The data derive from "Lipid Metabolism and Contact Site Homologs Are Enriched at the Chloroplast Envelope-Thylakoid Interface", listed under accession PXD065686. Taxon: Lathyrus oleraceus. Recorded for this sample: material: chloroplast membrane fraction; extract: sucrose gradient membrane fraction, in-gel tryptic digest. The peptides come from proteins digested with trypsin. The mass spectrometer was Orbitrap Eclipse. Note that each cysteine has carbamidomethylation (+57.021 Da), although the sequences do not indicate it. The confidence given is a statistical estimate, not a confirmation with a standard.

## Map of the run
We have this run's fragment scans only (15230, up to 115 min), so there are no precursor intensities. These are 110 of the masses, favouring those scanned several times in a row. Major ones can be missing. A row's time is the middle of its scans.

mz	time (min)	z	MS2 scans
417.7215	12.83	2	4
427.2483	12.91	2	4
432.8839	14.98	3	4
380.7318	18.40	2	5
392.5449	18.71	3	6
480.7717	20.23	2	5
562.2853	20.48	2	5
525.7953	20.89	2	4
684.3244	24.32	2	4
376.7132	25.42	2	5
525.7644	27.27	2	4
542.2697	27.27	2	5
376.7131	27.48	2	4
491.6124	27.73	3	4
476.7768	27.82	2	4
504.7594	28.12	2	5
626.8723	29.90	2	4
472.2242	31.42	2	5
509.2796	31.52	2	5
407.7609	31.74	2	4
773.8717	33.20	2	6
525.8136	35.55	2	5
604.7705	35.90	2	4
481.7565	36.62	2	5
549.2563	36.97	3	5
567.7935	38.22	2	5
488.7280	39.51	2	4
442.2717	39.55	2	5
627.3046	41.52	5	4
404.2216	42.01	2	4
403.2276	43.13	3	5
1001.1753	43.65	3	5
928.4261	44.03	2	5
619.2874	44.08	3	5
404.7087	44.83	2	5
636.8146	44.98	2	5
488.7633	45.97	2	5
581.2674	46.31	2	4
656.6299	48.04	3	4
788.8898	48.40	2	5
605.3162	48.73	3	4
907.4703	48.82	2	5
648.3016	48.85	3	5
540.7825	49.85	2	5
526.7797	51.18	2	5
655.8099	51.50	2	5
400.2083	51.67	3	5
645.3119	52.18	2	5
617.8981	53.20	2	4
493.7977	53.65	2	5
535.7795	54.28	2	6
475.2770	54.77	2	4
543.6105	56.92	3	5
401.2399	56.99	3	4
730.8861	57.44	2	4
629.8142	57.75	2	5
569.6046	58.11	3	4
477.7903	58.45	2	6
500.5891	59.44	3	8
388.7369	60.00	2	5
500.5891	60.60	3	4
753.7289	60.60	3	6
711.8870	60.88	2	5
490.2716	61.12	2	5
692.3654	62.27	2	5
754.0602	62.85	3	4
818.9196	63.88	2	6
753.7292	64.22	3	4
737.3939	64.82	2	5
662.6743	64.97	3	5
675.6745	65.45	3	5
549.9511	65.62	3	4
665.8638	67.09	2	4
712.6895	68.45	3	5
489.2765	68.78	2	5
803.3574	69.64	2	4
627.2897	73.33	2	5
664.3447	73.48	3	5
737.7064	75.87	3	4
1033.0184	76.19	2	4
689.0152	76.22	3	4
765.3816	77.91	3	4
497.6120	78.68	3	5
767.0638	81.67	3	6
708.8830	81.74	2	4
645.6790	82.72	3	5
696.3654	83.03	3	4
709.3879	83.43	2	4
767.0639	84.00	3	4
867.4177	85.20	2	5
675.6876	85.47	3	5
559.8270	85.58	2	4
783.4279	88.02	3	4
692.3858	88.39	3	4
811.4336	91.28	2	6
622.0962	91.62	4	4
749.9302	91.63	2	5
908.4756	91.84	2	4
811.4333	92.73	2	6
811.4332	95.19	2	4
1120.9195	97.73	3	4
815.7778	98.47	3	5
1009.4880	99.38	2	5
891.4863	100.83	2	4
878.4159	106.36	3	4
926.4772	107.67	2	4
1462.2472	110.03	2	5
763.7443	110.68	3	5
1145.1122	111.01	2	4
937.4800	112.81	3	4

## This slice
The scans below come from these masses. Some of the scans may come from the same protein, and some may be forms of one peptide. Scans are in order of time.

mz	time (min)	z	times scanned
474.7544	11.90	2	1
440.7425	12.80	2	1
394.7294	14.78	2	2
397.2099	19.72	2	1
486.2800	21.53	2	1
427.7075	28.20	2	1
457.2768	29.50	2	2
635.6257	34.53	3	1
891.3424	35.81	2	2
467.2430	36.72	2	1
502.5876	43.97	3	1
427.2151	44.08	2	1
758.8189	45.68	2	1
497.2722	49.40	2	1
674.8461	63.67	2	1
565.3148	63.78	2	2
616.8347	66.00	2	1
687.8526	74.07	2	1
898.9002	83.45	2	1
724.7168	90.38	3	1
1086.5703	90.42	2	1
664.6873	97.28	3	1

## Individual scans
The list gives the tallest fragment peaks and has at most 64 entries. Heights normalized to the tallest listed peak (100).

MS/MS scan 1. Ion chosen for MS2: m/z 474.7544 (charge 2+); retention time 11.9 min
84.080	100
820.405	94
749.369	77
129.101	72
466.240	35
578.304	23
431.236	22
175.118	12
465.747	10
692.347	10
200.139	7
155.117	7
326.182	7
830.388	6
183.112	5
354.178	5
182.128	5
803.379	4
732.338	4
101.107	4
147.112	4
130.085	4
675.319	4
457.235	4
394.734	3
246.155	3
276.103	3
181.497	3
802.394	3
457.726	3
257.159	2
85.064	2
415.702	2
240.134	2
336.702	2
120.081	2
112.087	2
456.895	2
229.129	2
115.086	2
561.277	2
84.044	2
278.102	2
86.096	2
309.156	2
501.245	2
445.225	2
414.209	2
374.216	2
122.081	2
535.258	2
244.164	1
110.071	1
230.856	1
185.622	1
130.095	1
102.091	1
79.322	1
Rank 1: KAGNFGQAR - near certain
Identified fragments:
84.080	100 (imm. K-17)
820.405	94 (y8)
749.369	77 (y7)
129.101	72 (?)
466.240	35 (precursor-17^2)
578.304	23 (y5)
431.236	22 (y4)
175.118	12 (y1)
465.747	10 (precursor-18^2)
692.347	10 (y6)
200.139	7 (b2)
155.117	7 (?)
326.182	7 (?)
830.388	6 (?)
183.112	5 (b2-17)
354.178	5 (b4-17)
182.128	5 (b2-18)
803.379	4 (y8-17)
732.338	4 (y7-17)
101.107	4 (a1)
147.112	4 (?)
130.085	4 (?)
675.319	4 (y6-17)
457.235	4 (?)
394.734	3 (?)
246.155	3 (y2)
276.103	3 (?)
181.497	3 (?)
802.394	3 (?)
457.726	3 (?)
257.159	2 (b3)
85.064	2 (?)
415.702	2 (?)
240.134	2 (b3-17)
336.702	2 (?)
120.081	2 (imm. F)
112.087	2 (imm. R-17)
456.895	2 (?)
229.129	2 (y2-17)
115.086	2 (?)
561.277	2 (y5-17)
84.044	2 (imm. Q-17)
278.102	2 (?)
86.096	2 (?)
309.156	2 (?)
501.245	2 (b5-17)
445.225	2 (?)
414.209	2 (y4-17)
374.216	2 (y3)
122.081	2 (?)
535.258	2 (?)
244.164	1 (?)
110.071	1 (?)
230.856	1 (?)
185.622	1 (?)
130.095	1 (?)
102.091	1 (?)
79.322	1 (?)

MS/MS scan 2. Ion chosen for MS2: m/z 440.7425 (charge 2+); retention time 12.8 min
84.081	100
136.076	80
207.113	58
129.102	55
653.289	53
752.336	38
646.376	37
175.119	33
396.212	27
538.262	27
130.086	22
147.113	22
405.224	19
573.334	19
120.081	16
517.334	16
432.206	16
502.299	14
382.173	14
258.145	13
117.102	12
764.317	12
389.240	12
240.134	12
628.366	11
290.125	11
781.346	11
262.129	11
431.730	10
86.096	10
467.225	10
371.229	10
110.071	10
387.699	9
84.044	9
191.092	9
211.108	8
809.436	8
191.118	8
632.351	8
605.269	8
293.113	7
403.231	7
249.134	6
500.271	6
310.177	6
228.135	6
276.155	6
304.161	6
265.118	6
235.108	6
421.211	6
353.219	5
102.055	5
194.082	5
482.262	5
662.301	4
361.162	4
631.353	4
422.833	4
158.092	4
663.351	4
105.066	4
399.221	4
Rank 1: AYEKLEK - near certain
Identified fragments:
84.081	100 (imm. K-17)
136.076	80 (imm. Y)
207.113	58 (a2)
129.102	55 (y1-18)
653.289	53 (?)
752.336	38 (?)
646.376	37 (y5)
175.119	33 (?)
396.212	27 (?)
538.262	27 (?)
130.086	22 (y1-17)
147.113	22 (y1)
405.224	19 (y6^2)
573.334	19 (?)
120.081	16 (?)
517.334	16 (y4)
432.206	16 (?)
502.299	14 (?)
382.173	14 (?)
258.145	13 (y2-18)
117.102	12 (?)
764.317	12 (?)
389.240	12 (y3)
240.134	12 (?)
628.366	11 (y5-18)
290.125	11 (?)
781.346	11 (?)
262.129	11 (?)
431.730	10 (?)
86.096	10 (imm. L/I)
467.225	10 (?)
371.229	10 (y3-18)
110.071	10 (?)
387.699	9 (?)
84.044	9 (imm. E-18)
191.092	9 (?)
211.108	8 (?)
809.436	8 (y6)
191.118	8 (?)
632.351	8 (?)
605.269	8 (?)
293.113	7 (?)
403.231	7 (?)
249.134	6 (?)
500.271	6 (int EKLE)
310.177	6 (?)
228.135	6 (?)
276.155	6 (y2)
304.161	6 (?)
265.118	6 (?)
235.108	6 (b2)
421.211	6 (int YEK)
353.219	5 (?)
102.055	5 (imm. E)
194.082	5 (?)
482.262	5 (?)
662.301	4 (?)
361.162	4 (?)
631.353	4 (?)
422.833	4 (?)
158.092	4 (?)
663.351	4 (?)
105.066	4 (?)
399.221	4 (?)

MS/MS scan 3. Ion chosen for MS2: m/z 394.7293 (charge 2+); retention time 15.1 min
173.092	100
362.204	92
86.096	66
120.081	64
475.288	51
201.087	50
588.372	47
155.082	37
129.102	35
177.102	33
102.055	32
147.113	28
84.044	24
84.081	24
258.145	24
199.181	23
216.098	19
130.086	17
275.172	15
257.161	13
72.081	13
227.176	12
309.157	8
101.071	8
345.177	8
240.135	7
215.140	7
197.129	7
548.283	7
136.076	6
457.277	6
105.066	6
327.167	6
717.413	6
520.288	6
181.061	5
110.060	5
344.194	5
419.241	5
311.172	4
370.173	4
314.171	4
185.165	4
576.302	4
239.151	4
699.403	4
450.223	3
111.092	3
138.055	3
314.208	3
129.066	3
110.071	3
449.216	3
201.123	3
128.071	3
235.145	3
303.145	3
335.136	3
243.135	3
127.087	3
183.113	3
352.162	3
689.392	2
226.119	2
Rank 1: AEIISQK - near certain
Identified fragments:
173.092	100 (a2)
362.204	92 (y3)
86.096	66 (imm. L/I)
120.081	64 (?)
475.288	51 (y4)
201.087	50 (b2)
588.372	47 (y5)
155.082	37 (?)
129.102	35 (y1-18)
177.102	33 (?)
102.055	32 (imm. E)
147.113	28 (y1)
84.044	24 (imm. E-18)
84.081	24 (imm. K-17)
258.145	24 (y2-17)
199.181	23 (int II-28)
216.098	19 (int SQ)
130.086	17 (y1-17)
275.172	15 (y2)
257.161	13 (y2-18)
72.081	13 (?)
227.176	12 (int II)
309.157	8 (?)
101.071	8 (imm. Q)
345.177	8 (y3-17)
240.135	7 (?)
215.140	7 (int EI-28)
197.129	7 (?)
548.283	7 (?)
136.076	6 (?)
457.277	6 (y4-18)
105.066	6 (?)
327.167	6 (?)
717.413	6 (y6)
520.288	6 (?)
181.061	5 (?)
110.060	5 (?)
344.194	5 (y3-18)
419.241	5 (?)
311.172	4 (?)
370.173	4 (?)
314.171	4 (b3)
185.165	4 (?)
576.302	4 (?)
239.151	4 (?)
699.403	4 (y6-18)
450.223	3 (?)
111.092	3 (?)
138.055	3 (?)
314.208	3 (int IIS)
129.066	3 (?)
110.071	3 (?)
449.216	3 (?)
201.123	3 (int IS)
128.071	3 (?)
235.145	3 (?)
303.145	3 (?)
335.136	3 (?)
243.135	3 (int EI)
127.087	3 (?)
183.113	3 (int IS-18)
352.162	3 (?)
689.392	2 (?)
226.119	2 (?)

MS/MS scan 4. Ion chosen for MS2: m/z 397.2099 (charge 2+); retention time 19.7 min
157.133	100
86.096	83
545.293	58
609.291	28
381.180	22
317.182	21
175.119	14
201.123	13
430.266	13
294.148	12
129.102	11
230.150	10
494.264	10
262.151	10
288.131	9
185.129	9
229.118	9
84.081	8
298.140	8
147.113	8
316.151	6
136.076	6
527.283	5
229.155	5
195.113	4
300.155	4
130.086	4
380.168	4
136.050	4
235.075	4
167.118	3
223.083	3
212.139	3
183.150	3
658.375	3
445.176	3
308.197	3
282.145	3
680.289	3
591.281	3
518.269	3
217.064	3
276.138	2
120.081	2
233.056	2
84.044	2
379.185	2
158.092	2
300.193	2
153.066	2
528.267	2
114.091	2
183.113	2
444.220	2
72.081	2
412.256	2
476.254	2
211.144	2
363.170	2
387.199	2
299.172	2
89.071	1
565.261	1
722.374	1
Rank 1: AIDLSM(+15.99)K - near certain
Identified fragments:
157.133	100 (a2)
86.096	83 (imm. L/I)
545.293	58 (y5-64)
609.291	28 (y5)
381.180	22 (y3)
317.182	21 (y3-64)
175.119	14 (?)
201.123	13 (int LS)
430.266	13 (y4-64)
294.148	12 (y2)
129.102	11 (y1-18)
230.150	10 (y2-64)
494.264	10 (y4)
262.151	10 (?)
288.131	9 (?)
185.129	9 (b2)
229.118	9 (int ID)
84.081	8 (imm. K-17)
298.140	8 (int DLS-18)
147.113	8 (y1)
316.151	6 (int DLS)
136.076	6 (?)
527.283	5 (?)
229.155	5 (?)
195.113	4 (?)
300.155	4 (b3)
130.086	4 (y1-17)
380.168	4 (?)
136.050	4 (?)
235.075	4 (int SM(+15.99))
167.118	3 (b2-18)
223.083	3 (?)
212.139	3 (?)
183.150	3 (?)
658.375	3 (y6-64)
445.176	3 (?)
308.197	3 (?)
282.145	3 (b3-18)
680.289	3 (?)
591.281	3 (y5-18)
518.269	3 (?)
217.064	3 (int SM(+15.99)-18)
276.138	2 (y2-18)
120.081	2 (?)
233.056	2 (?)
84.044	2 (?)
379.185	2 (?)
158.092	2 (?)
300.193	2 (?)
153.066	2 (?)
528.267	2 (?)
114.091	2 (?)
183.113	2 (int LS-18)
444.220	2 (?)
72.081	2 (?)
412.256	2 (?)
476.254	2 (y4-18)
211.144	2 (?)
363.170	2 (y3-18)
387.199	2 (?)
299.172	2 (?)
89.071	1 (?)
565.261	1 (?)
722.374	1 (y6)

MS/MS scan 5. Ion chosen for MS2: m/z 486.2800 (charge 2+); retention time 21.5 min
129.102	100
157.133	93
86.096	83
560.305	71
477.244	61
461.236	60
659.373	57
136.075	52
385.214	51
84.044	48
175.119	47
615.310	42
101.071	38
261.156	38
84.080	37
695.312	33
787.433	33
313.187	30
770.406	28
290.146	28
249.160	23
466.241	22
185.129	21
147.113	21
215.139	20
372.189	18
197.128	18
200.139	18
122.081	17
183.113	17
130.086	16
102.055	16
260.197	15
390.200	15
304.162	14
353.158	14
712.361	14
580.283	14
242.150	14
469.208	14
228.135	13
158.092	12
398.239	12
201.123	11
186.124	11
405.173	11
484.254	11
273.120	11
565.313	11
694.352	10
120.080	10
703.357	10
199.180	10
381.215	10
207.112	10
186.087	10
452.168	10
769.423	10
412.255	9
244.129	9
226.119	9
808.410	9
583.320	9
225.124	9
Rank 1: ALQVVAENK - near certain
Identified fragments:
129.102	100 (y1-18)
157.133	93 (a2)
86.096	83 (imm. L/I)
560.305	71 (y5)
477.244	61 (?)
461.236	60 (y4)
659.373	57 (y6)
136.075	52 (?)
385.214	51 (y7-18^2)
84.044	48 (imm. E-18)
175.119	47 (?)
615.310	42 (?)
101.071	38 (imm. Q)
261.156	38 (y2)
84.080	37 (imm. K-17)
695.312	33 (?)
787.433	33 (y7)
313.187	30 (b3)
770.406	28 (y7-17)
290.146	28 (?)
249.160	23 (?)
466.241	22 (?)
185.129	21 (b2)
147.113	21 (y1)
215.139	20 (?)
372.189	18 (y3-18)
197.128	18 (?)
200.139	18 (int QV-28)
122.081	17 (?)
183.113	17 (?)
130.086	16 (y1-17)
102.055	16 (imm. E)
260.197	15 (?)
390.200	15 (y3)
304.162	14 (?)
353.158	14 (?)
712.361	14 (?)
580.283	14 (?)
242.150	14 (int LQ)
469.208	14 (?)
228.135	13 (int QV)
158.092	12 (?)
398.239	12 (int QVVA)
201.123	11 (?)
186.124	11 (?)
405.173	11 (?)
484.254	11 (?)
273.120	11 (?)
565.313	11 (?)
694.352	10 (?)
120.080	10 (?)
703.357	10 (?)
199.180	10 (?)
381.215	10 (?)
207.112	10 (?)
186.087	10 (?)
452.168	10 (?)
769.423	10 (y7-18)
412.255	9 (b4)
244.129	9 (y2-17)
226.119	9 (?)
808.410	9 (?)
583.320	9 (?)
225.124	9 (?)

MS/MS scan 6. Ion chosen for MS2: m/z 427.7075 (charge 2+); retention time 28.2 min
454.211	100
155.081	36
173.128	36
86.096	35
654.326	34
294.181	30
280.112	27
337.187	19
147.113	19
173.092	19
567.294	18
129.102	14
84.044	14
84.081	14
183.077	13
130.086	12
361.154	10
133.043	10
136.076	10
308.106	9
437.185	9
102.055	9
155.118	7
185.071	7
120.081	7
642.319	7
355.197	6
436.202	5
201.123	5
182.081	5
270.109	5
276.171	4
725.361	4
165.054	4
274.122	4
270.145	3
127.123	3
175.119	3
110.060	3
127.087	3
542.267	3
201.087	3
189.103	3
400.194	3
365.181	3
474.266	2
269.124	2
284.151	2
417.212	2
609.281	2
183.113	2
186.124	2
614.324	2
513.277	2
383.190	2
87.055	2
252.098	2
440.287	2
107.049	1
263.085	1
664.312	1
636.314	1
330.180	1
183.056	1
Rank 1: EASICFK - near certain
Identified fragments:
454.211	100 (y3)
155.081	36 (?)
173.128	36 (int SI-28)
86.096	35 (imm. L/I)
654.326	34 (y5)
294.181	30 (y2)
280.112	27 (int CF-28)
337.187	19 (?)
147.113	19 (y1)
173.092	19 (a2)
567.294	18 (y4)
129.102	14 (y1-18)
84.044	14 (imm. E-18)
84.081	14 (imm. K-17)
183.077	13 (b2-18)
130.086	12 (y1-17)
361.154	10 (int SIC)
133.043	10 (imm. C(cam))
136.076	10 (?)
308.106	9 (int CF)
437.185	9 (y3-17)
102.055	9 (a1)
155.118	7 (?)
185.071	7 (?)
120.081	7 (imm. F)
642.319	7 (?)
355.197	6 (?)
436.202	5 (y3-18)
201.123	5 (int SI)
182.081	5 (?)
270.109	5 (b3-18)
276.171	4 (y2-18)
725.361	4 (y6)
165.054	4 (?)
274.122	4 (int IC)
270.145	3 (?)
127.123	3 (?)
175.119	3 (?)
110.060	3 (?)
127.087	3 (?)
542.267	3 (?)
201.087	3 (b2)
189.103	3 (?)
400.194	3 (?)
365.181	3 (?)
474.266	2 (?)
269.124	2 (?)
284.151	2 (y4^2)
417.212	2 (?)
609.281	2 (?)
183.113	2 (int SI-18)
186.124	2 (?)
614.324	2 (?)
513.277	2 (?)
383.190	2 (b4-18)
87.055	2 (?)
252.098	2 (?)
440.287	2 (?)
107.049	1 (?)
263.085	1 (?)
664.312	1 (?)
636.314	1 (y5-18)
330.180	1 (?)
183.056	1 (?)

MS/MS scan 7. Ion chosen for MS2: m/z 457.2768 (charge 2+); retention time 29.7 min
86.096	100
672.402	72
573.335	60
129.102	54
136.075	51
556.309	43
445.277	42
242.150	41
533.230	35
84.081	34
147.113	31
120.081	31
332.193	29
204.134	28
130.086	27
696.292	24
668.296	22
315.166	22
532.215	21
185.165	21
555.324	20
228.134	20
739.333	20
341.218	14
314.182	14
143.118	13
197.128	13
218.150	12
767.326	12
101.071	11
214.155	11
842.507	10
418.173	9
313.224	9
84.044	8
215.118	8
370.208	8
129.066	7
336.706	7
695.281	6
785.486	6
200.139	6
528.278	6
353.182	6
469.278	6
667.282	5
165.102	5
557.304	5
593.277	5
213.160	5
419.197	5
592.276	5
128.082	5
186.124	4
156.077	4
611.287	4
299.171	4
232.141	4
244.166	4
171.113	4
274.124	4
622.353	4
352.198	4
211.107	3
Rank 1: AGLVQIQGK - near certain
Identified fragments:
86.096	100 (imm. L/I)
672.402	72 (y6)
573.335	60 (y5)
129.102	54 (y1-18)
136.075	51 (?)
556.309	43 (y5-17)
445.277	42 (y4)
242.150	41 (b3)
533.230	35 (?)
84.081	34 (imm. K-17)
147.113	31 (y1)
120.081	31 (?)
332.193	29 (y3)
204.134	28 (y2)
130.086	27 (y1-17)
696.292	24 (?)
668.296	22 (?)
315.166	22 (y3-17)
532.215	21 (?)
185.165	21 (int LV-28)
555.324	20 (?)
228.134	20 (int VQ)
739.333	20 (?)
341.218	14 (b4)
314.182	14 (y3-18)
143.118	13 (int GL-28)
197.128	13 (?)
218.150	12 (?)
767.326	12 (?)
101.071	11 (a2)
214.155	11 (a3)
842.507	10 (y8)
418.173	9 (?)
313.224	9 (a4)
84.044	8 (imm. Q-17)
215.118	8 (?)
370.208	8 (int QIQ)
129.066	7 (b2)
336.706	7 (y6^2)
695.281	6 (?)
785.486	6 (y7)
200.139	6 (int VQ-28)
528.278	6 (?)
353.182	6 (?)
469.278	6 (b5)
667.282	5 (?)
165.102	5 (?)
557.304	5 (?)
593.277	5 (?)
213.160	5 (int LV)
419.197	5 (?)
592.276	5 (?)
128.082	5 (?)
186.124	4 (y2-18)
156.077	4 (?)
611.287	4 (?)
299.171	4 (int IQG)
232.141	4 (?)
244.166	4 (?)
171.113	4 (int GL)
274.124	4 (?)
622.353	4 (?)
352.198	4 (?)
211.107	3 (?)

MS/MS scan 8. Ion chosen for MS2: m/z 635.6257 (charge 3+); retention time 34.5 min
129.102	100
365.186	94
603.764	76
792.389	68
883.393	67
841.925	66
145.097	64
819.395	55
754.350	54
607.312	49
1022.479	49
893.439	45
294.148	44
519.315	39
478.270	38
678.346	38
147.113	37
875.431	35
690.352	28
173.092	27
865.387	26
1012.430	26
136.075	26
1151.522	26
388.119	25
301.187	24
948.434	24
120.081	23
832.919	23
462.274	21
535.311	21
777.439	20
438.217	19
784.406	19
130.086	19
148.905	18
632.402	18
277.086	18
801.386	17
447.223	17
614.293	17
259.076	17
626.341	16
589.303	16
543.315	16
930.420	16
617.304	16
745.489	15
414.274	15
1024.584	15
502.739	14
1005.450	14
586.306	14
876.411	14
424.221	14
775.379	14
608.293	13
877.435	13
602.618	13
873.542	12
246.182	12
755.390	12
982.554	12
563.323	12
Rank 1: KLGYTDNTEEM(+15.99)EIAM(+15.99)K - near certain
Identified fragments:
129.102	100 (y1-18)
365.186	94 (y3)
603.764	76 (?)
792.389	68 (b7)
883.393	67 (y7)
841.925	66 (?)
145.097	64 (?)
819.395	55 (y7-64)
754.350	54 (y6)
607.312	49 (y5)
1022.479	49 (b9)
893.439	45 (b8)
294.148	44 (y2)
519.315	39 (?)
478.270	38 (y4)
678.346	38 (b6)
147.113	37 (y1)
875.431	35 (b8-18)
690.352	28 (y6-64)
173.092	27 (?)
865.387	26 (y7-18)
1012.430	26 (y8)
136.075	26 (imm. Y)
1151.522	26 (b10)
388.119	25 (?)
301.187	24 (y3-64)
948.434	24 (y8-64)
120.081	23 (?)
832.919	23 (?)
462.274	21 (b4)
535.311	21 (?)
777.439	20 (?)
438.217	19 (b8-18^2)
784.406	19 (?)
130.086	19 (y1-17)
148.905	18 (?)
632.402	18 (?)
277.086	18 (int EM(+15.99))
801.386	17 (?)
447.223	17 (b8^2)
614.293	17 (precursor-64^3)
259.076	17 (int EM(+15.99)-18)
626.341	16 (?)
589.303	16 (y5-18)
543.315	16 (y5-64)
930.420	16 (?)
617.304	16 (?)
745.489	15 (?)
414.274	15 (y4-64)
1024.584	15 (?)
502.739	14 (b9-18^2)
1005.450	14 (b9-17)
586.306	14 (?)
876.411	14 (b8-17)
424.221	14 (?)
775.379	14 (?)
608.293	13 (?)
877.435	13 (?)
602.618	13 (?)
873.542	12 (?)
246.182	12 (?)
755.390	12 (?)
982.554	12 (?)
563.323	12 (b5)

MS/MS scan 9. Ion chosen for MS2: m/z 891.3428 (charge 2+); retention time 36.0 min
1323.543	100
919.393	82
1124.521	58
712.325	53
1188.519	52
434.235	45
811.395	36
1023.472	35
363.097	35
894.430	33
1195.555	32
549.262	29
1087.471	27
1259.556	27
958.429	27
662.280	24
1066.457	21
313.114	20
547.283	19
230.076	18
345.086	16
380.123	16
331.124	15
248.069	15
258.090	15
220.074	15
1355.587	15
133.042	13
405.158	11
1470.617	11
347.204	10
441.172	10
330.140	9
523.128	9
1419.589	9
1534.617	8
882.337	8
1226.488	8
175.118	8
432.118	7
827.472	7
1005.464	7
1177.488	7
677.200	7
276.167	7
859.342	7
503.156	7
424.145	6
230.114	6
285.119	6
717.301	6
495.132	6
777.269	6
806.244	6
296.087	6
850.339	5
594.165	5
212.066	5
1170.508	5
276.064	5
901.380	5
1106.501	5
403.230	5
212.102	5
Rank 1: none found

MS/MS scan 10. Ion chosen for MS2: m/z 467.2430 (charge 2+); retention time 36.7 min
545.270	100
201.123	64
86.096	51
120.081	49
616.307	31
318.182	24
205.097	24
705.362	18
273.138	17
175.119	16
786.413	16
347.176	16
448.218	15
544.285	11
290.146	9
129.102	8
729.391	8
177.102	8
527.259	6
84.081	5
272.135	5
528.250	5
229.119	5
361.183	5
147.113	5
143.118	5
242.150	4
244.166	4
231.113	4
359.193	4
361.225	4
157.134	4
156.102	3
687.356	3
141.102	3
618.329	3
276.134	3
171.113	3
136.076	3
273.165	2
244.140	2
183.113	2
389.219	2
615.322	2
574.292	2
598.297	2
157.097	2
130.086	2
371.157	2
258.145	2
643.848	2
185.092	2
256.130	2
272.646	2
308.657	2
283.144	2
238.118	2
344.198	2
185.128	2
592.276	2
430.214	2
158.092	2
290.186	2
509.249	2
Rank 1: no reliable match

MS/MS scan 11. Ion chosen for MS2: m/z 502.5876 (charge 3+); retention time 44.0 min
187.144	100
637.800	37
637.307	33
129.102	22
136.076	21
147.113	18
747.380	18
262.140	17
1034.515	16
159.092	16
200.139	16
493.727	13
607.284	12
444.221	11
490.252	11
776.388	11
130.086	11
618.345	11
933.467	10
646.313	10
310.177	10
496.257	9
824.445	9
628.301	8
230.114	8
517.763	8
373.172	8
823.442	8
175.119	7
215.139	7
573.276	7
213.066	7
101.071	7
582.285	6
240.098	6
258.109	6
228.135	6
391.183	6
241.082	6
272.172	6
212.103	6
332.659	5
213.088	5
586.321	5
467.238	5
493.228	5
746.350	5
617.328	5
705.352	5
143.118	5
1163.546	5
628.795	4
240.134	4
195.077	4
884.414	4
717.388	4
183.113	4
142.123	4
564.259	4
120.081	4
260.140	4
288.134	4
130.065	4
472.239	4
Rank 1: TIQETWEKVEDK - near certain
Identified fragments:
187.144	100 (a2)
637.800	37 (y10-17^2)
637.307	33 (y10-18^2)
129.102	22 (y1-18)
136.076	21 (?)
147.113	18 (y1)
747.380	18 (?)
262.140	17 (y2)
1034.515	16 (y8)
159.092	16 (imm. W)
200.139	16 (?)
493.727	13 (?)
607.284	12 (?)
444.221	11 (int WEK)
490.252	11 (y4)
776.388	11 (?)
130.086	11 (y1-17)
618.345	11 (y5)
933.467	10 (y7)
646.313	10 (y10^2)
310.177	10 (?)
496.257	9 (?)
824.445	9 (?)
628.301	8 (?)
230.114	8 (int QE-28)
517.763	8 (y8^2)
373.172	8 (y3-18)
823.442	8 (?)
175.119	7 (?)
215.139	7 (b2)
573.276	7 (y9-18^2)
213.066	7 (?)
101.071	7 (imm. Q)
582.285	6 (y9^2)
240.098	6 (int QE-18)
258.109	6 (int QE)
228.135	6 (?)
391.183	6 (y3)
241.082	6 (?)
272.172	6 (?)
212.103	6 (?)
332.659	5 (?)
213.088	5 (?)
586.321	5 (?)
467.238	5 (y7^2)
493.228	5 (?)
746.350	5 (?)
617.328	5 (?)
705.352	5 (?)
143.118	5 (?)
1163.546	5 (?)
628.795	4 (?)
240.134	4 (?)
195.077	4 (?)
884.414	4 (?)
717.388	4 (?)
183.113	4 (?)
142.123	4 (?)
564.259	4 (?)
120.081	4 (?)
260.140	4 (int TW-28)
288.134	4 (int TW)
130.065	4 (?)
472.239	4 (b4)

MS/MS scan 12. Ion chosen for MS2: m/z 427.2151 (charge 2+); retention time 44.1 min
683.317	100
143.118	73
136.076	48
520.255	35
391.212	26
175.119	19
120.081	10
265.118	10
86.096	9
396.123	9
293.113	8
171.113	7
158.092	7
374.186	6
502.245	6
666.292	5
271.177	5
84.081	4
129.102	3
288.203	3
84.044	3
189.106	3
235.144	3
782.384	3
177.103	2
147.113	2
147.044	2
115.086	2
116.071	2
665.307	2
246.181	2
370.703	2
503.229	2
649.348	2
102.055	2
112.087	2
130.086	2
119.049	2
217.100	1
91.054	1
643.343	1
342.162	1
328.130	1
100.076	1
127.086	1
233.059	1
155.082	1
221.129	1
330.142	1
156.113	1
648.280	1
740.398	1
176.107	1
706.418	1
Rank 1: no reliable match

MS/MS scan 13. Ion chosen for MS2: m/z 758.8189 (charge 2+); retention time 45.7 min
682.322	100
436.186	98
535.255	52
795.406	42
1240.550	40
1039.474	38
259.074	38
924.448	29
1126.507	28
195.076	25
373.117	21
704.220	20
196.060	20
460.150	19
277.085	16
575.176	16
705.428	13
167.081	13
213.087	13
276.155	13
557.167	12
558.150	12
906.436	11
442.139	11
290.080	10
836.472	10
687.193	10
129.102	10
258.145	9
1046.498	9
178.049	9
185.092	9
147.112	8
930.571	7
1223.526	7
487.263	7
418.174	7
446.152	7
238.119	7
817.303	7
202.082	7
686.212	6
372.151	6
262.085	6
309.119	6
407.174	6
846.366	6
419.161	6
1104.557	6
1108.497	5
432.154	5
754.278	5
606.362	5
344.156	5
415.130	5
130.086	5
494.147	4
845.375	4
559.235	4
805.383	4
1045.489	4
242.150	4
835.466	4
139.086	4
Rank 1: EM(+15.99)NSDEIFVCEK - near certain
Identified fragments:
682.322	100 (y5)
436.186	98 (y3)
535.255	52 (y4)
795.406	42 (y6)
1240.550	40 (y10)
1039.474	38 (y8)
259.074	38 (b2-18)
924.448	29 (y7)
1126.507	28 (y9)
195.076	25 (?)
373.117	21 (b3-18)
704.220	20 (b6-18)
196.060	20 (?)
460.150	19 (b4-18)
277.085	16 (b2)
575.176	16 (b5-18)
705.428	13 (?)
167.081	13 (?)
213.087	13 (b2-64)
276.155	13 (y2)
557.167	12 (?)
558.150	12 (?)
906.436	11 (y7-18)
442.139	11 (?)
290.080	10 (int CE)
836.472	10 (?)
687.193	10 (?)
129.102	10 (y1-18)
258.145	9 (y2-18)
1046.498	9 (?)
178.049	9 (?)
185.092	9 (?)
147.112	8 (y1)
930.571	7 (?)
1223.526	7 (y10-17)
487.263	7 (?)
418.174	7 (y3-18)
446.152	7 (int NSDE)
238.119	7 (?)
817.303	7 (b7-18)
202.082	7 (int NS)
686.212	6 (?)
372.151	6 (?)
262.085	6 (int M(+15.99)N)
309.119	6 (?)
407.174	6 (int FVC)
846.366	6 (?)
419.161	6 (y3-17)
1104.557	6 (?)
1108.497	5 (y9-18)
432.154	5 (?)
754.278	5 (?)
606.362	5 (?)
344.156	5 (?)
415.130	5 (?)
130.086	5 (y1-17)
494.147	4 (?)
845.375	4 (?)
559.235	4 (?)
805.383	4 (?)
1045.489	4 (?)
242.150	4 (?)
835.466	4 (?)
139.086	4 (?)

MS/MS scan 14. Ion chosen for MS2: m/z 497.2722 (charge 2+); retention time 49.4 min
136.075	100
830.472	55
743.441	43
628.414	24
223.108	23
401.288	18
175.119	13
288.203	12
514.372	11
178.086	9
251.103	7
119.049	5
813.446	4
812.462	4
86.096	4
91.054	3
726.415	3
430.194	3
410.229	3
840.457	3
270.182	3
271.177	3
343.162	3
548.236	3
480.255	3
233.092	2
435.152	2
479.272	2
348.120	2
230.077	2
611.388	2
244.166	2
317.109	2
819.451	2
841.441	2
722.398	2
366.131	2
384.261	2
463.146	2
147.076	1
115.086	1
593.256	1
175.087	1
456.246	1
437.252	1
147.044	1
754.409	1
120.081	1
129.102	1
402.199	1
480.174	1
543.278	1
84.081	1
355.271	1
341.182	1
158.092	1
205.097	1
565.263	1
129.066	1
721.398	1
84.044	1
Rank 1: YSDNLILR - near certain
Identified fragments:
136.075	100 (imm. Y)
830.472	55 (y7)
743.441	43 (y6)
628.414	24 (y5)
223.108	23 (a2)
401.288	18 (y3)
175.119	13 (y1)
288.203	12 (y2)
514.372	11 (y4)
178.086	9 (?)
251.103	7 (b2)
119.049	5 (?)
813.446	4 (y7-17)
812.462	4 (y7-18)
86.096	4 (imm. L/I)
91.054	3 (?)
726.415	3 (y6-17)
430.194	3 (int SDNL)
410.229	3 (?)
840.457	3 (?)
270.182	3 (?)
271.177	3 (y2-17)
343.162	3 (int DNL)
548.236	3 (?)
480.255	3 (?)
233.092	2 (b2-18)
435.152	2 (?)
479.272	2 (?)
348.120	2 (b3-18)
230.077	2 (int DN)
611.388	2 (y5-17)
244.166	2 (?)
317.109	2 (int SDN)
819.451	2 (?)
841.441	2 (?)
722.398	2 (?)
366.131	2 (b3)
384.261	2 (y3-17)
463.146	2 (b4-17)
147.076	1 (?)
115.086	1 (?)
593.256	1 (b5)
175.087	1 (?)
456.246	1 (int DNLI)
437.252	1 (?)
147.044	1 (?)
754.409	1 (?)
120.081	1 (?)
129.102	1 (?)
402.199	1 (?)
480.174	1 (b4)
543.278	1 (?)
84.081	1 (?)
355.271	1 (?)
341.182	1 (?)
158.092	1 (y1-17)
205.097	1 (?)
565.263	1 (a5)
129.066	1 (?)
721.398	1 (?)
84.044	1 (?)

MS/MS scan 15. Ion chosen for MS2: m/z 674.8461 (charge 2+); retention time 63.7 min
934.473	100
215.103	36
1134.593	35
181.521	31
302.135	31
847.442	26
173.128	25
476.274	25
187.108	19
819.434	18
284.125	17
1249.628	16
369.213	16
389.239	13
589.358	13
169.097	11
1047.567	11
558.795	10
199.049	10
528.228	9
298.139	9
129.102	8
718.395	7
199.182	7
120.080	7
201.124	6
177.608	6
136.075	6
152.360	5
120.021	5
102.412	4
Rank 1: VDSLSEELSIEK - near certain
Identified fragments:
934.473	100 (y8)
215.103	36 (b2)
1134.593	35 (y10)
181.521	31 (?)
302.135	31 (b3)
847.442	26 (y7)
173.128	25 (int SL-28)
476.274	25 (y4)
187.108	19 (a2)
819.434	18 (?)
284.125	17 (b3-18)
1249.628	16 (y11)
369.213	16 (?)
389.239	13 (y3)
589.358	13 (y5)
169.097	11 (?)
1047.567	11 (y9)
558.795	10 (y10-18^2)
199.049	10 (?)
528.228	9 (?)
298.139	9 (?)
129.102	8 (y1-18)
718.395	7 (y6)
199.182	7 (?)
120.080	7 (?)
201.124	6 (int SL)
177.608	6 (?)
136.075	6 (?)
152.360	5 (?)
120.021	5 (?)
102.412	4 (?)

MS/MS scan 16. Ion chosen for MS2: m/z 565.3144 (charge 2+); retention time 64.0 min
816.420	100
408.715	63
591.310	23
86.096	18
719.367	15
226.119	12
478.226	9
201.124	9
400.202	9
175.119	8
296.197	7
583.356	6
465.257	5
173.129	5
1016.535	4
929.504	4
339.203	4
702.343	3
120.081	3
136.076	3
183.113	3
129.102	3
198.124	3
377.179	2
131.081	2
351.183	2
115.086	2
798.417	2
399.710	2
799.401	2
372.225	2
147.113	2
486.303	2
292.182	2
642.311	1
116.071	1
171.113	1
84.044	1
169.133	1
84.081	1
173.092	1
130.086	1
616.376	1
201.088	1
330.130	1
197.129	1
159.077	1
Rank 1: LSIPQLTSDR - near certain
Identified fragments:
816.420	100 (y7)
408.715	63 (y7^2)
591.310	23 (y5)
86.096	18 (imm. L/I)
719.367	15 (y6)
226.119	12 (int PQ)
478.226	9 (y4)
201.124	9 (b2)
400.202	9 (y7-17^2)
175.119	8 (y1)
296.197	7 (b3-18)
583.356	6 (?)
465.257	5 (y8^2)
173.129	5 (a2)
1016.535	4 (y9)
929.504	4 (y8)
339.203	4 (int IPQ)
702.343	3 (y6-17)
120.081	3 (?)
136.076	3 (?)
183.113	3 (b2-18)
129.102	3 (?)
198.124	3 (int PQ-28)
377.179	2 (y3)
131.081	2 (?)
351.183	2 (y6-18^2)
115.086	2 (?)
798.417	2 (y7-18)
399.710	2 (y7-18^2)
799.401	2 (y7-17)
372.225	2 (?)
147.113	2 (?)
486.303	2 (?)
292.182	2 (?)
642.311	1 (int PQLTSD)
116.071	1 (?)
171.113	1 (?)
84.044	1 (imm. Q-17)
169.133	1 (?)
84.081	1 (?)
173.092	1 (?)
130.086	1 (?)
616.376	1 (?)
201.088	1 (?)
330.130	1 (?)
197.129	1 (?)
159.077	1 (?)

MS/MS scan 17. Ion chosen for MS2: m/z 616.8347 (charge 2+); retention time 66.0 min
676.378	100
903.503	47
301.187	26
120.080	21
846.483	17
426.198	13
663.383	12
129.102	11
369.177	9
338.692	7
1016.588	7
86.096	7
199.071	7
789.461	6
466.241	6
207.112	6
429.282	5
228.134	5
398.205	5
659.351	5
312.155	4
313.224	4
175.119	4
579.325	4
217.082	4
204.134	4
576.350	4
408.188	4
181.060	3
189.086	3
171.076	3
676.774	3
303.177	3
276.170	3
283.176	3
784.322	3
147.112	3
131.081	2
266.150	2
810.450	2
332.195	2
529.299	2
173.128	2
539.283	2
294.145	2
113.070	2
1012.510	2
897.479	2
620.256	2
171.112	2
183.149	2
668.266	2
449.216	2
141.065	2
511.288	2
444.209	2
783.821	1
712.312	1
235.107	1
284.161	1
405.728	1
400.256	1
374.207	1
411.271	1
Rank 1: ESLGGLPLYQR - near certain
Identified fragments:
676.378	100 (y5)
903.503	47 (y8)
301.187	26 (?)
120.080	21 (?)
846.483	17 (y7)
426.198	13 (b5-18)
663.383	12 (?)
129.102	11 (?)
369.177	9 (b4-18)
338.692	7 (y5^2)
1016.588	7 (y9)
86.096	7 (imm. L/I)
199.071	7 (b2-18)
789.461	6 (y6)
466.241	6 (y3)
207.112	6 (?)
429.282	5 (?)
228.134	5 (int LGG)
398.205	5 (?)
659.351	5 (y5-17)
312.155	4 (b3-18)
313.224	4 (?)
175.119	4 (y1)
579.325	4 (y4)
217.082	4 (b2)
204.134	4 (?)
576.350	4 (?)
408.188	4 (?)
181.060	3 (?)
189.086	3 (a2)
171.076	3 (?)
676.774	3 (?)
303.177	3 (y2)
276.170	3 (?)
283.176	3 (?)
784.322	3 (?)
147.112	3 (?)
131.081	2 (?)
266.150	2 (?)
810.450	2 (?)
332.195	2 (?)
529.299	2 (?)
173.128	2 (?)
539.283	2 (b6-18)
294.145	2 (?)
113.070	2 (?)
1012.510	2 (?)
897.479	2 (?)
620.256	2 (?)
171.112	2 (int LG)
183.149	2 (?)
668.266	2 (?)
449.216	2 (y3-17)
141.065	2 (?)
511.288	2 (?)
444.209	2 (b5)
783.821	1 (?)
712.312	1 (?)
235.107	1 (?)
284.161	1 (?)
405.728	1 (?)
400.256	1 (?)
374.207	1 (int PLY)
411.271	1 (?)

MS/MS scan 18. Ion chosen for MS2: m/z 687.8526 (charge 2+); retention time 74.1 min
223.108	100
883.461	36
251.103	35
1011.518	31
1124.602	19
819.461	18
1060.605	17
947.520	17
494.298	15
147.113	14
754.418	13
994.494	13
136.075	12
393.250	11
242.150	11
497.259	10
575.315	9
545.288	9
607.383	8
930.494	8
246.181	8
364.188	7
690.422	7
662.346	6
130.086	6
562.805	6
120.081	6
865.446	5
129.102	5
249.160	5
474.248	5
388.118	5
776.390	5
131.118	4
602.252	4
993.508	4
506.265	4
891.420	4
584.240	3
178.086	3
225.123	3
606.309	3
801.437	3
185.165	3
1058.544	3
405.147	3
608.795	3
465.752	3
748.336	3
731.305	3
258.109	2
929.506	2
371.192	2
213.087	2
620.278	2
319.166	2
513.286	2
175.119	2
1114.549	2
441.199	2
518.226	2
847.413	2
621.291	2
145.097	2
Rank 1: SYLQEM(+15.99)LTFVK - near certain
Identified fragments:
223.108	100 (a2)
883.461	36 (y7)
251.103	35 (b2)
1011.518	31 (y8)
1124.602	19 (y9)
819.461	18 (y7-64)
1060.605	17 (y9-64)
947.520	17 (y8-64)
494.298	15 (y4)
147.113	14 (y1)
754.418	13 (y6)
994.494	13 (y8-17)
136.075	12 (imm. Y)
393.250	11 (y3)
242.150	11 (int LQ)
497.259	10 (y8-18^2)
575.315	9 (?)
545.288	9 (?)
607.383	8 (y5)
930.494	8 (?)
246.181	8 (y2)
364.188	7 (b3)
690.422	7 (y6-64)
662.346	6 (?)
130.086	6 (y1-17)
562.805	6 (y9^2)
120.081	6 (imm. F)
865.446	5 (y7-18)
129.102	5 (y1-18)
249.160	5 (?)
474.248	5 (?)
388.118	5 (?)
776.390	5 (?)
131.118	4 (?)
602.252	4 (?)
993.508	4 (y8-18)
506.265	4 (y8^2)
891.420	4 (?)
584.240	3 (?)
178.086	3 (?)
225.123	3 (?)
606.309	3 (?)
801.437	3 (?)
185.165	3 (?)
1058.544	3 (?)
405.147	3 (int QEM(+15.99))
608.795	3 (?)
465.752	3 (?)
748.336	3 (?)
731.305	3 (?)
258.109	2 (int QE)
929.506	2 (?)
371.192	2 (int LQE)
213.087	2 (?)
620.278	2 (?)
319.166	2 (?)
513.286	2 (?)
175.119	2 (?)
1114.549	2 (?)
441.199	2 (?)
518.226	2 (int LQEM(+15.99))
847.413	2 (?)
621.291	2 (b5)
145.097	2 (?)

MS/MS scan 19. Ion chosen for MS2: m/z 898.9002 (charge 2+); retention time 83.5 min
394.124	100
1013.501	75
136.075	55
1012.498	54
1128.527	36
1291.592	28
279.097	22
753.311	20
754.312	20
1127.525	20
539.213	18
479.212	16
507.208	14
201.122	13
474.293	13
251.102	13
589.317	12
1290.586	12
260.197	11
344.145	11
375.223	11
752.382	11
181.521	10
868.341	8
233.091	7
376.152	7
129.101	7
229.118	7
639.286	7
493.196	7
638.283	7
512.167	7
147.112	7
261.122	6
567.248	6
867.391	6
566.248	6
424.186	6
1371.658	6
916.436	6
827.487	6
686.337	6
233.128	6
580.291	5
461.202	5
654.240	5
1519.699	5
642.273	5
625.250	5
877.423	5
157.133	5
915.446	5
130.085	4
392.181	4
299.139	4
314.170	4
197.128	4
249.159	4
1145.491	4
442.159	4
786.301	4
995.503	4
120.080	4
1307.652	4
Rank 1: YDDLYDPYYDVDIK - near certain
Identified fragments:
394.124	100 (b3)
1013.501	75 (?)
136.075	55 (imm. Y)
1012.498	54 (y8)
1128.527	36 (?)
1291.592	28 (?)
279.097	22 (b2)
753.311	20 (int PYYDVD)
754.312	20 (?)
1127.525	20 (y9)
539.213	18 (int YDPY)
479.212	16 (a4)
507.208	14 (b4)
201.122	13 (int DL-28)
474.293	13 (y4)
251.102	13 (a2)
589.317	12 (y5)
1290.586	12 (y10)
260.197	11 (y2)
344.145	11 (int DDL)
375.223	11 (y3)
752.382	11 (y6)
181.521	10 (?)
868.341	8 (?)
233.091	7 (?)
376.152	7 (int YDP)
129.101	7 (y1-18)
229.118	7 (int DL)
639.286	7 (?)
493.196	7 (?)
638.283	7 (int PYYDV)
512.167	7 (?)
147.112	7 (y1)
261.122	6 (int PY)
567.248	6 (?)
867.391	6 (?)
566.248	6 (?)
424.186	6 (int PYY)
1371.658	6 (?)
916.436	6 (?)
827.487	6 (?)
686.337	6 (?)
233.128	6 (int PY-28)
580.291	5 (?)
461.202	5 (?)
654.240	5 (?)
1519.699	5 (?)
642.273	5 (?)
625.250	5 (?)
877.423	5 (?)
157.133	5 (?)
915.446	5 (y7)
130.085	4 (y1-17)
392.181	4 (int DLY)
299.139	4 (?)
314.170	4 (?)
197.128	4 (?)
249.159	4 (?)
1145.491	4 (?)
442.159	4 (int YYD)
786.301	4 (?)
995.503	4 (?)
120.080	4 (?)
1307.652	4 (?)

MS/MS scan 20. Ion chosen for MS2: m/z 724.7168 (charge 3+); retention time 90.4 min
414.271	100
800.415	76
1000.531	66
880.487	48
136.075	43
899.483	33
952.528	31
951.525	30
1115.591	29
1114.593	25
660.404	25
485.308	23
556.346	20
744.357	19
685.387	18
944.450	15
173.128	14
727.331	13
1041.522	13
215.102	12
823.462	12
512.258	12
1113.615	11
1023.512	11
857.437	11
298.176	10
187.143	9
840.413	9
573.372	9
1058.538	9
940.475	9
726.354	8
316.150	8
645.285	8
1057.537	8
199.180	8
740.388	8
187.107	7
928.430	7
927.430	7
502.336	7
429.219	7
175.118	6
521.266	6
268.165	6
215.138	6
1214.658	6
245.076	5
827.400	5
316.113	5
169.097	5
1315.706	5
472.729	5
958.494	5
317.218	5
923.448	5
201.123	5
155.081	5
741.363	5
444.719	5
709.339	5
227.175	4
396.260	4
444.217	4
Rank 1: VDTNSNLLTTITVDEAAPGLK - near certain
Identified fragments:
414.271	100 (y4)
800.415	76 (y8)
1000.531	66 (y10)
880.487	48 (?)
136.075	43 (?)
899.483	33 (y9)
952.528	31 (?)
951.525	30 (?)
1115.591	29 (?)
1114.593	25 (?)
660.404	25 (?)
485.308	23 (y5)
556.346	20 (y6)
744.357	19 (b7)
685.387	18 (y7)
944.450	15 (?)
173.128	14 (int TV-28)
727.331	13 (b7-17)
1041.522	13 (b10-18)
215.102	12 (b2)
823.462	12 (?)
512.258	12 (?)
1113.615	11 (y11)
1023.512	11 (?)
857.437	11 (b8)
298.176	10 (?)
187.143	9 (int LT-28)
840.413	9 (b8-17)
573.372	9 (?)
1058.538	9 (?)
940.475	9 (b9-18)
726.354	8 (?)
316.150	8 (b3)
645.285	8 (?)
1057.537	8 (?)
199.180	8 (?)
740.388	8 (?)
187.107	7 (a2)
928.430	7 (?)
927.430	7 (?)
502.336	7 (?)
429.219	7 (?)
175.118	6 (?)
521.266	6 (?)
268.165	6 (int PGL)
215.138	6 (int LT)
1214.658	6 (y12)
245.076	5 (int DE)
827.400	5 (?)
316.113	5 (int DEA)
169.097	5 (int AP)
1315.706	5 (y13)
472.729	5 (?)
958.494	5 (?)
317.218	5 (y3)
923.448	5 (?)
201.123	5 (int TV)
155.081	5 (int PG)
741.363	5 (?)
444.719	5 (?)
709.339	5 (?)
227.175	4 (?)
396.260	4 (y4-18)
444.217	4 (?)
Probable co-eluting peptide: ILQNDGVM(+15.99)GLYAGYSATLLR [z=3] - y1 175.12, b2 227.18, y4 502.34, y5 573.37, y6 660.40, y7 823.46, y8 880.49, b9 944.45, y9 951.53, b10 1057.54, y10 1114.59

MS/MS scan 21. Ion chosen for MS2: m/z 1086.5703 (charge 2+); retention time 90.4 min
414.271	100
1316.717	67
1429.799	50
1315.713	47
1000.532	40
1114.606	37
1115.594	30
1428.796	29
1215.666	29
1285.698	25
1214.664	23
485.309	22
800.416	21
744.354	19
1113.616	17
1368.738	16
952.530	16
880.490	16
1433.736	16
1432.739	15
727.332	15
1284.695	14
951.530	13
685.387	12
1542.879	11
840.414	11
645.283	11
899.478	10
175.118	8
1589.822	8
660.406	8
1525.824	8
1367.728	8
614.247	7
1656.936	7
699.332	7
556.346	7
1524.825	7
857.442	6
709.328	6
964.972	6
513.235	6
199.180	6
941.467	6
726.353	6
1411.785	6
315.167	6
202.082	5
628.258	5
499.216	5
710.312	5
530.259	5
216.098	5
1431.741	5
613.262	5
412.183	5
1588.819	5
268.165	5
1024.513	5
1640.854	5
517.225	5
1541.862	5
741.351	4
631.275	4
The same neutral mass as scan 20, at another charge and at about the same time. The peaks in common include scan 20's y6, y7, y8, y9, y10, y11, y12 and y13.
Rank 1: VDTNSNLLTTITVDEAAPGLK - near certain
Identified fragments:
414.271	100 (y4)
1316.717	67 (y13 M+1)
1429.799	50 (y14 M+1)
1315.713	47 (y13)
1000.532	40 (y10)
1114.606	37 (?)
1115.594	30 (?)
1428.796	29 (y14)
1215.666	29 (y12 M+1)
1285.698	25 (?)
1214.664	23 (y12)
485.309	22 (y5)
800.416	21 (y8)
744.354	19 (b7)
1113.616	17 (y11)
1368.738	16 (?)
952.530	16 (?)
880.490	16 (?)
1433.736	16 (?)
1432.739	15 (?)
727.332	15 (b7-17)
1284.695	14 (?)
951.530	13 (?)
685.387	12 (y7)
1542.879	11 (?)
840.414	11 (b8-17)
645.283	11 (?)
899.478	10 (y9)
175.118	8 (?)
1589.822	8 (?)
660.406	8 (?)
1525.824	8 (?)
1367.728	8 (?)
614.247	7 (b6-17)
1656.936	7 (?)
699.332	7 (?)
556.346	7 (y6)
1524.825	7 (?)
857.442	6 (b8)
709.328	6 (?)
964.972	6 (?)
513.235	6 (?)
199.180	6 (?)
941.467	6 (b9-17)
726.353	6 (?)
1411.785	6 (?)
315.167	6 (int SNL)
202.082	5 (int NS)
628.258	5 (?)
499.216	5 (b5-18)
710.312	5 (?)
530.259	5 (?)
216.098	5 (int TN)
1431.741	5 (?)
613.262	5 (b6-18)
412.183	5 (b4-18)
1588.819	5 (?)
268.165	5 (int PGL)
1024.513	5 (?)
1640.854	5 (?)
517.225	5 (b5)
1541.862	5 (?)
741.351	4 (?)
631.275	4 (?)
Probable co-eluting peptide: ILQNDGVM(+15.99)GLYAGYSATLLR [z=2] - y1 175.12, y6 660.41, y8 880.49, y9 951.53, y12 1284.70, y13 1431.74

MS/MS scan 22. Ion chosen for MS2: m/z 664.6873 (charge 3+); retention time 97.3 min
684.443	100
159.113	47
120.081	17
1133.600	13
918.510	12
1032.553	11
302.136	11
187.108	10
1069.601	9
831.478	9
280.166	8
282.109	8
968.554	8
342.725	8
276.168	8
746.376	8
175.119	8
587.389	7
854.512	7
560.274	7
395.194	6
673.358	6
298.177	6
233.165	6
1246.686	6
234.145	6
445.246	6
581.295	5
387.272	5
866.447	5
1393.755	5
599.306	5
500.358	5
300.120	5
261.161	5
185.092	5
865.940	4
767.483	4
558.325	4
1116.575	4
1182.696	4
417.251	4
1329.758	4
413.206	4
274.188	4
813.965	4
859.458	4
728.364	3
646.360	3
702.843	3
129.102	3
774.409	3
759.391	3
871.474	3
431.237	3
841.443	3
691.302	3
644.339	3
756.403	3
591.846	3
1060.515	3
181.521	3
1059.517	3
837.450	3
Rank 1: SVDPSLFLTNSM(+15.99)PSLLVR - near certain
Identified fragments:
684.443	100 (y6)
159.113	47 (a2)
120.081	17 (imm. F)
1133.600	13 (y10)
918.510	12 (y8)
1032.553	11 (y9)
302.136	11 (b3)
187.108	10 (b2)
1069.601	9 (y10-64)
831.478	9 (y7)
280.166	8 (int PSL-18)
282.109	8 (int DPS-18)
968.554	8 (y9-64)
342.725	8 (y6^2)
276.168	8 (?)
746.376	8 (b7)
175.119	8 (y1)
587.389	7 (y5)
854.512	7 (y8-64)
560.274	7 (?)
395.194	6 (?)
673.358	6 (?)
298.177	6 (int PSL)
233.165	6 (int LF-28)
1246.686	6 (y11)
234.145	6 (?)
445.246	6 (int PSLF)
581.295	5 (b6-18)
387.272	5 (y3)
866.447	5 (?)
1393.755	5 (y12)
599.306	5 (b6)
500.358	5 (y4)
300.120	5 (int DPS)
261.161	5 (int LF)
185.092	5 (int PS)
865.940	4 (?)
767.483	4 (y7-64)
558.325	4 (?)
1116.575	4 (y10-17)
1182.696	4 (?)
417.251	4 (?)
1329.758	4 (y12-64)
413.206	4 (int DPSL)
274.188	4 (y2)
813.965	4 (?)
859.458	4 (b8)
728.364	3 (b7-18)
646.360	3 (?)
702.843	3 (?)
129.102	3 (?)
774.409	3 (?)
759.391	3 (?)
871.474	3 (?)
431.237	3 (?)
841.443	3 (b8-18)
691.302	3 (?)
644.339	3 (?)
756.403	3 (?)
591.846	3 (?)
1060.515	3 (?)
181.521	3 (?)
1059.517	3 (?)
837.450	3 (y15-17^2)

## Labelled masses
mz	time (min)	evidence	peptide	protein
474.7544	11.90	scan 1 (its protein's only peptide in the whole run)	KAGNFGQAR	Chlorophyll a-b binding protein, chloroplastic (A0A9D4Y8R9) (rests on one peptide)
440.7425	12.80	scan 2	AYEKLEK	Ribosome-recycling factor, chloroplastic (A0A9D4W348)
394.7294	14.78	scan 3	AEIISQK	SECY
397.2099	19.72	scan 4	AIDLSM(+15.99)K	Cytochrome b-c1 complex subunit 7 (A0A9D4W0N2)
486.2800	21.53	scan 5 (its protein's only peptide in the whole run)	ALQVVAENK	Uncharacterized protein (A0A9D5AL90) (rests on one peptide)
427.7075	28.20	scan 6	EASICFK	rpoA
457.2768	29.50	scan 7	AGLVQIQGK	Rhodanese-like domain-containing protein 9 (A0A9D5AYL7)
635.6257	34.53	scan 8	KLGYTDNTEEM(+15.99)EIAM(+15.99)K	Uncharacterized protein (A0A9D5B382)
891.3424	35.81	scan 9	no label	-
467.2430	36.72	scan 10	no label	-
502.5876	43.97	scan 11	TIQETWEKVEDK	Cyanobacterial aminoacyl-tRNA synthetase CAAD domain-containing protein (A0A9D4XS07)
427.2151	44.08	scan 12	no label	-
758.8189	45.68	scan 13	EM(+15.99)NSDEIFVCEK	Uncharacterized protein (A0A9D4WAC1)
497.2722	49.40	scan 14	YSDNLILR	rpl2
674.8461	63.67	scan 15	VDSLSEELSIEK	GrpE protein homolog (A0A9D4XVC0)
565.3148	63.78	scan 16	LSIPQLTSDR	Ribosome-recycling factor, chloroplastic (A0A9D4W348)
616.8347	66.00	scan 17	ESLGGLPLYQR	Cytochrome b-c1 complex subunit 7 (A0A9D4W0N2)
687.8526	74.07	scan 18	SYLQEM(+15.99)LTFVK	Cytochrome b-c1 complex subunit 7 (A0A9D4W0N2)
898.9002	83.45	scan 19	YDDLYDPYYDVDIK	Cytochrome b-c1 complex subunit 7 (A0A9D4W0N2)
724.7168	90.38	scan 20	VDTNSNLLTTITVDEAAPGLK	Uncharacterized protein (A0A9D4XIS5)
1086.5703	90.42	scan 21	VDTNSNLLTTITVDEAAPGLK	Uncharacterized protein (A0A9D4XIS5)
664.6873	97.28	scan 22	SVDPSLFLTNSM(+15.99)PSLLVR	Magnesium transporter (A0A9D4X523)

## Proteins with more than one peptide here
- Scans 2 and 16: 2 peptides of Ribosome-recycling factor, chloroplastic (KIW84_061683, A0A9D4W348). These scans cover residues 182-191 and 220-226 of its 267 residues.
- Scans 4, 17, 18 and 19: 4 peptides of Cytochrome b-c1 complex subunit 7 (KIW84_060807, A0A9D4W0N2). These scans cover residues 35-48, 69-75, 92-102 and 109-119 of its 122 residues.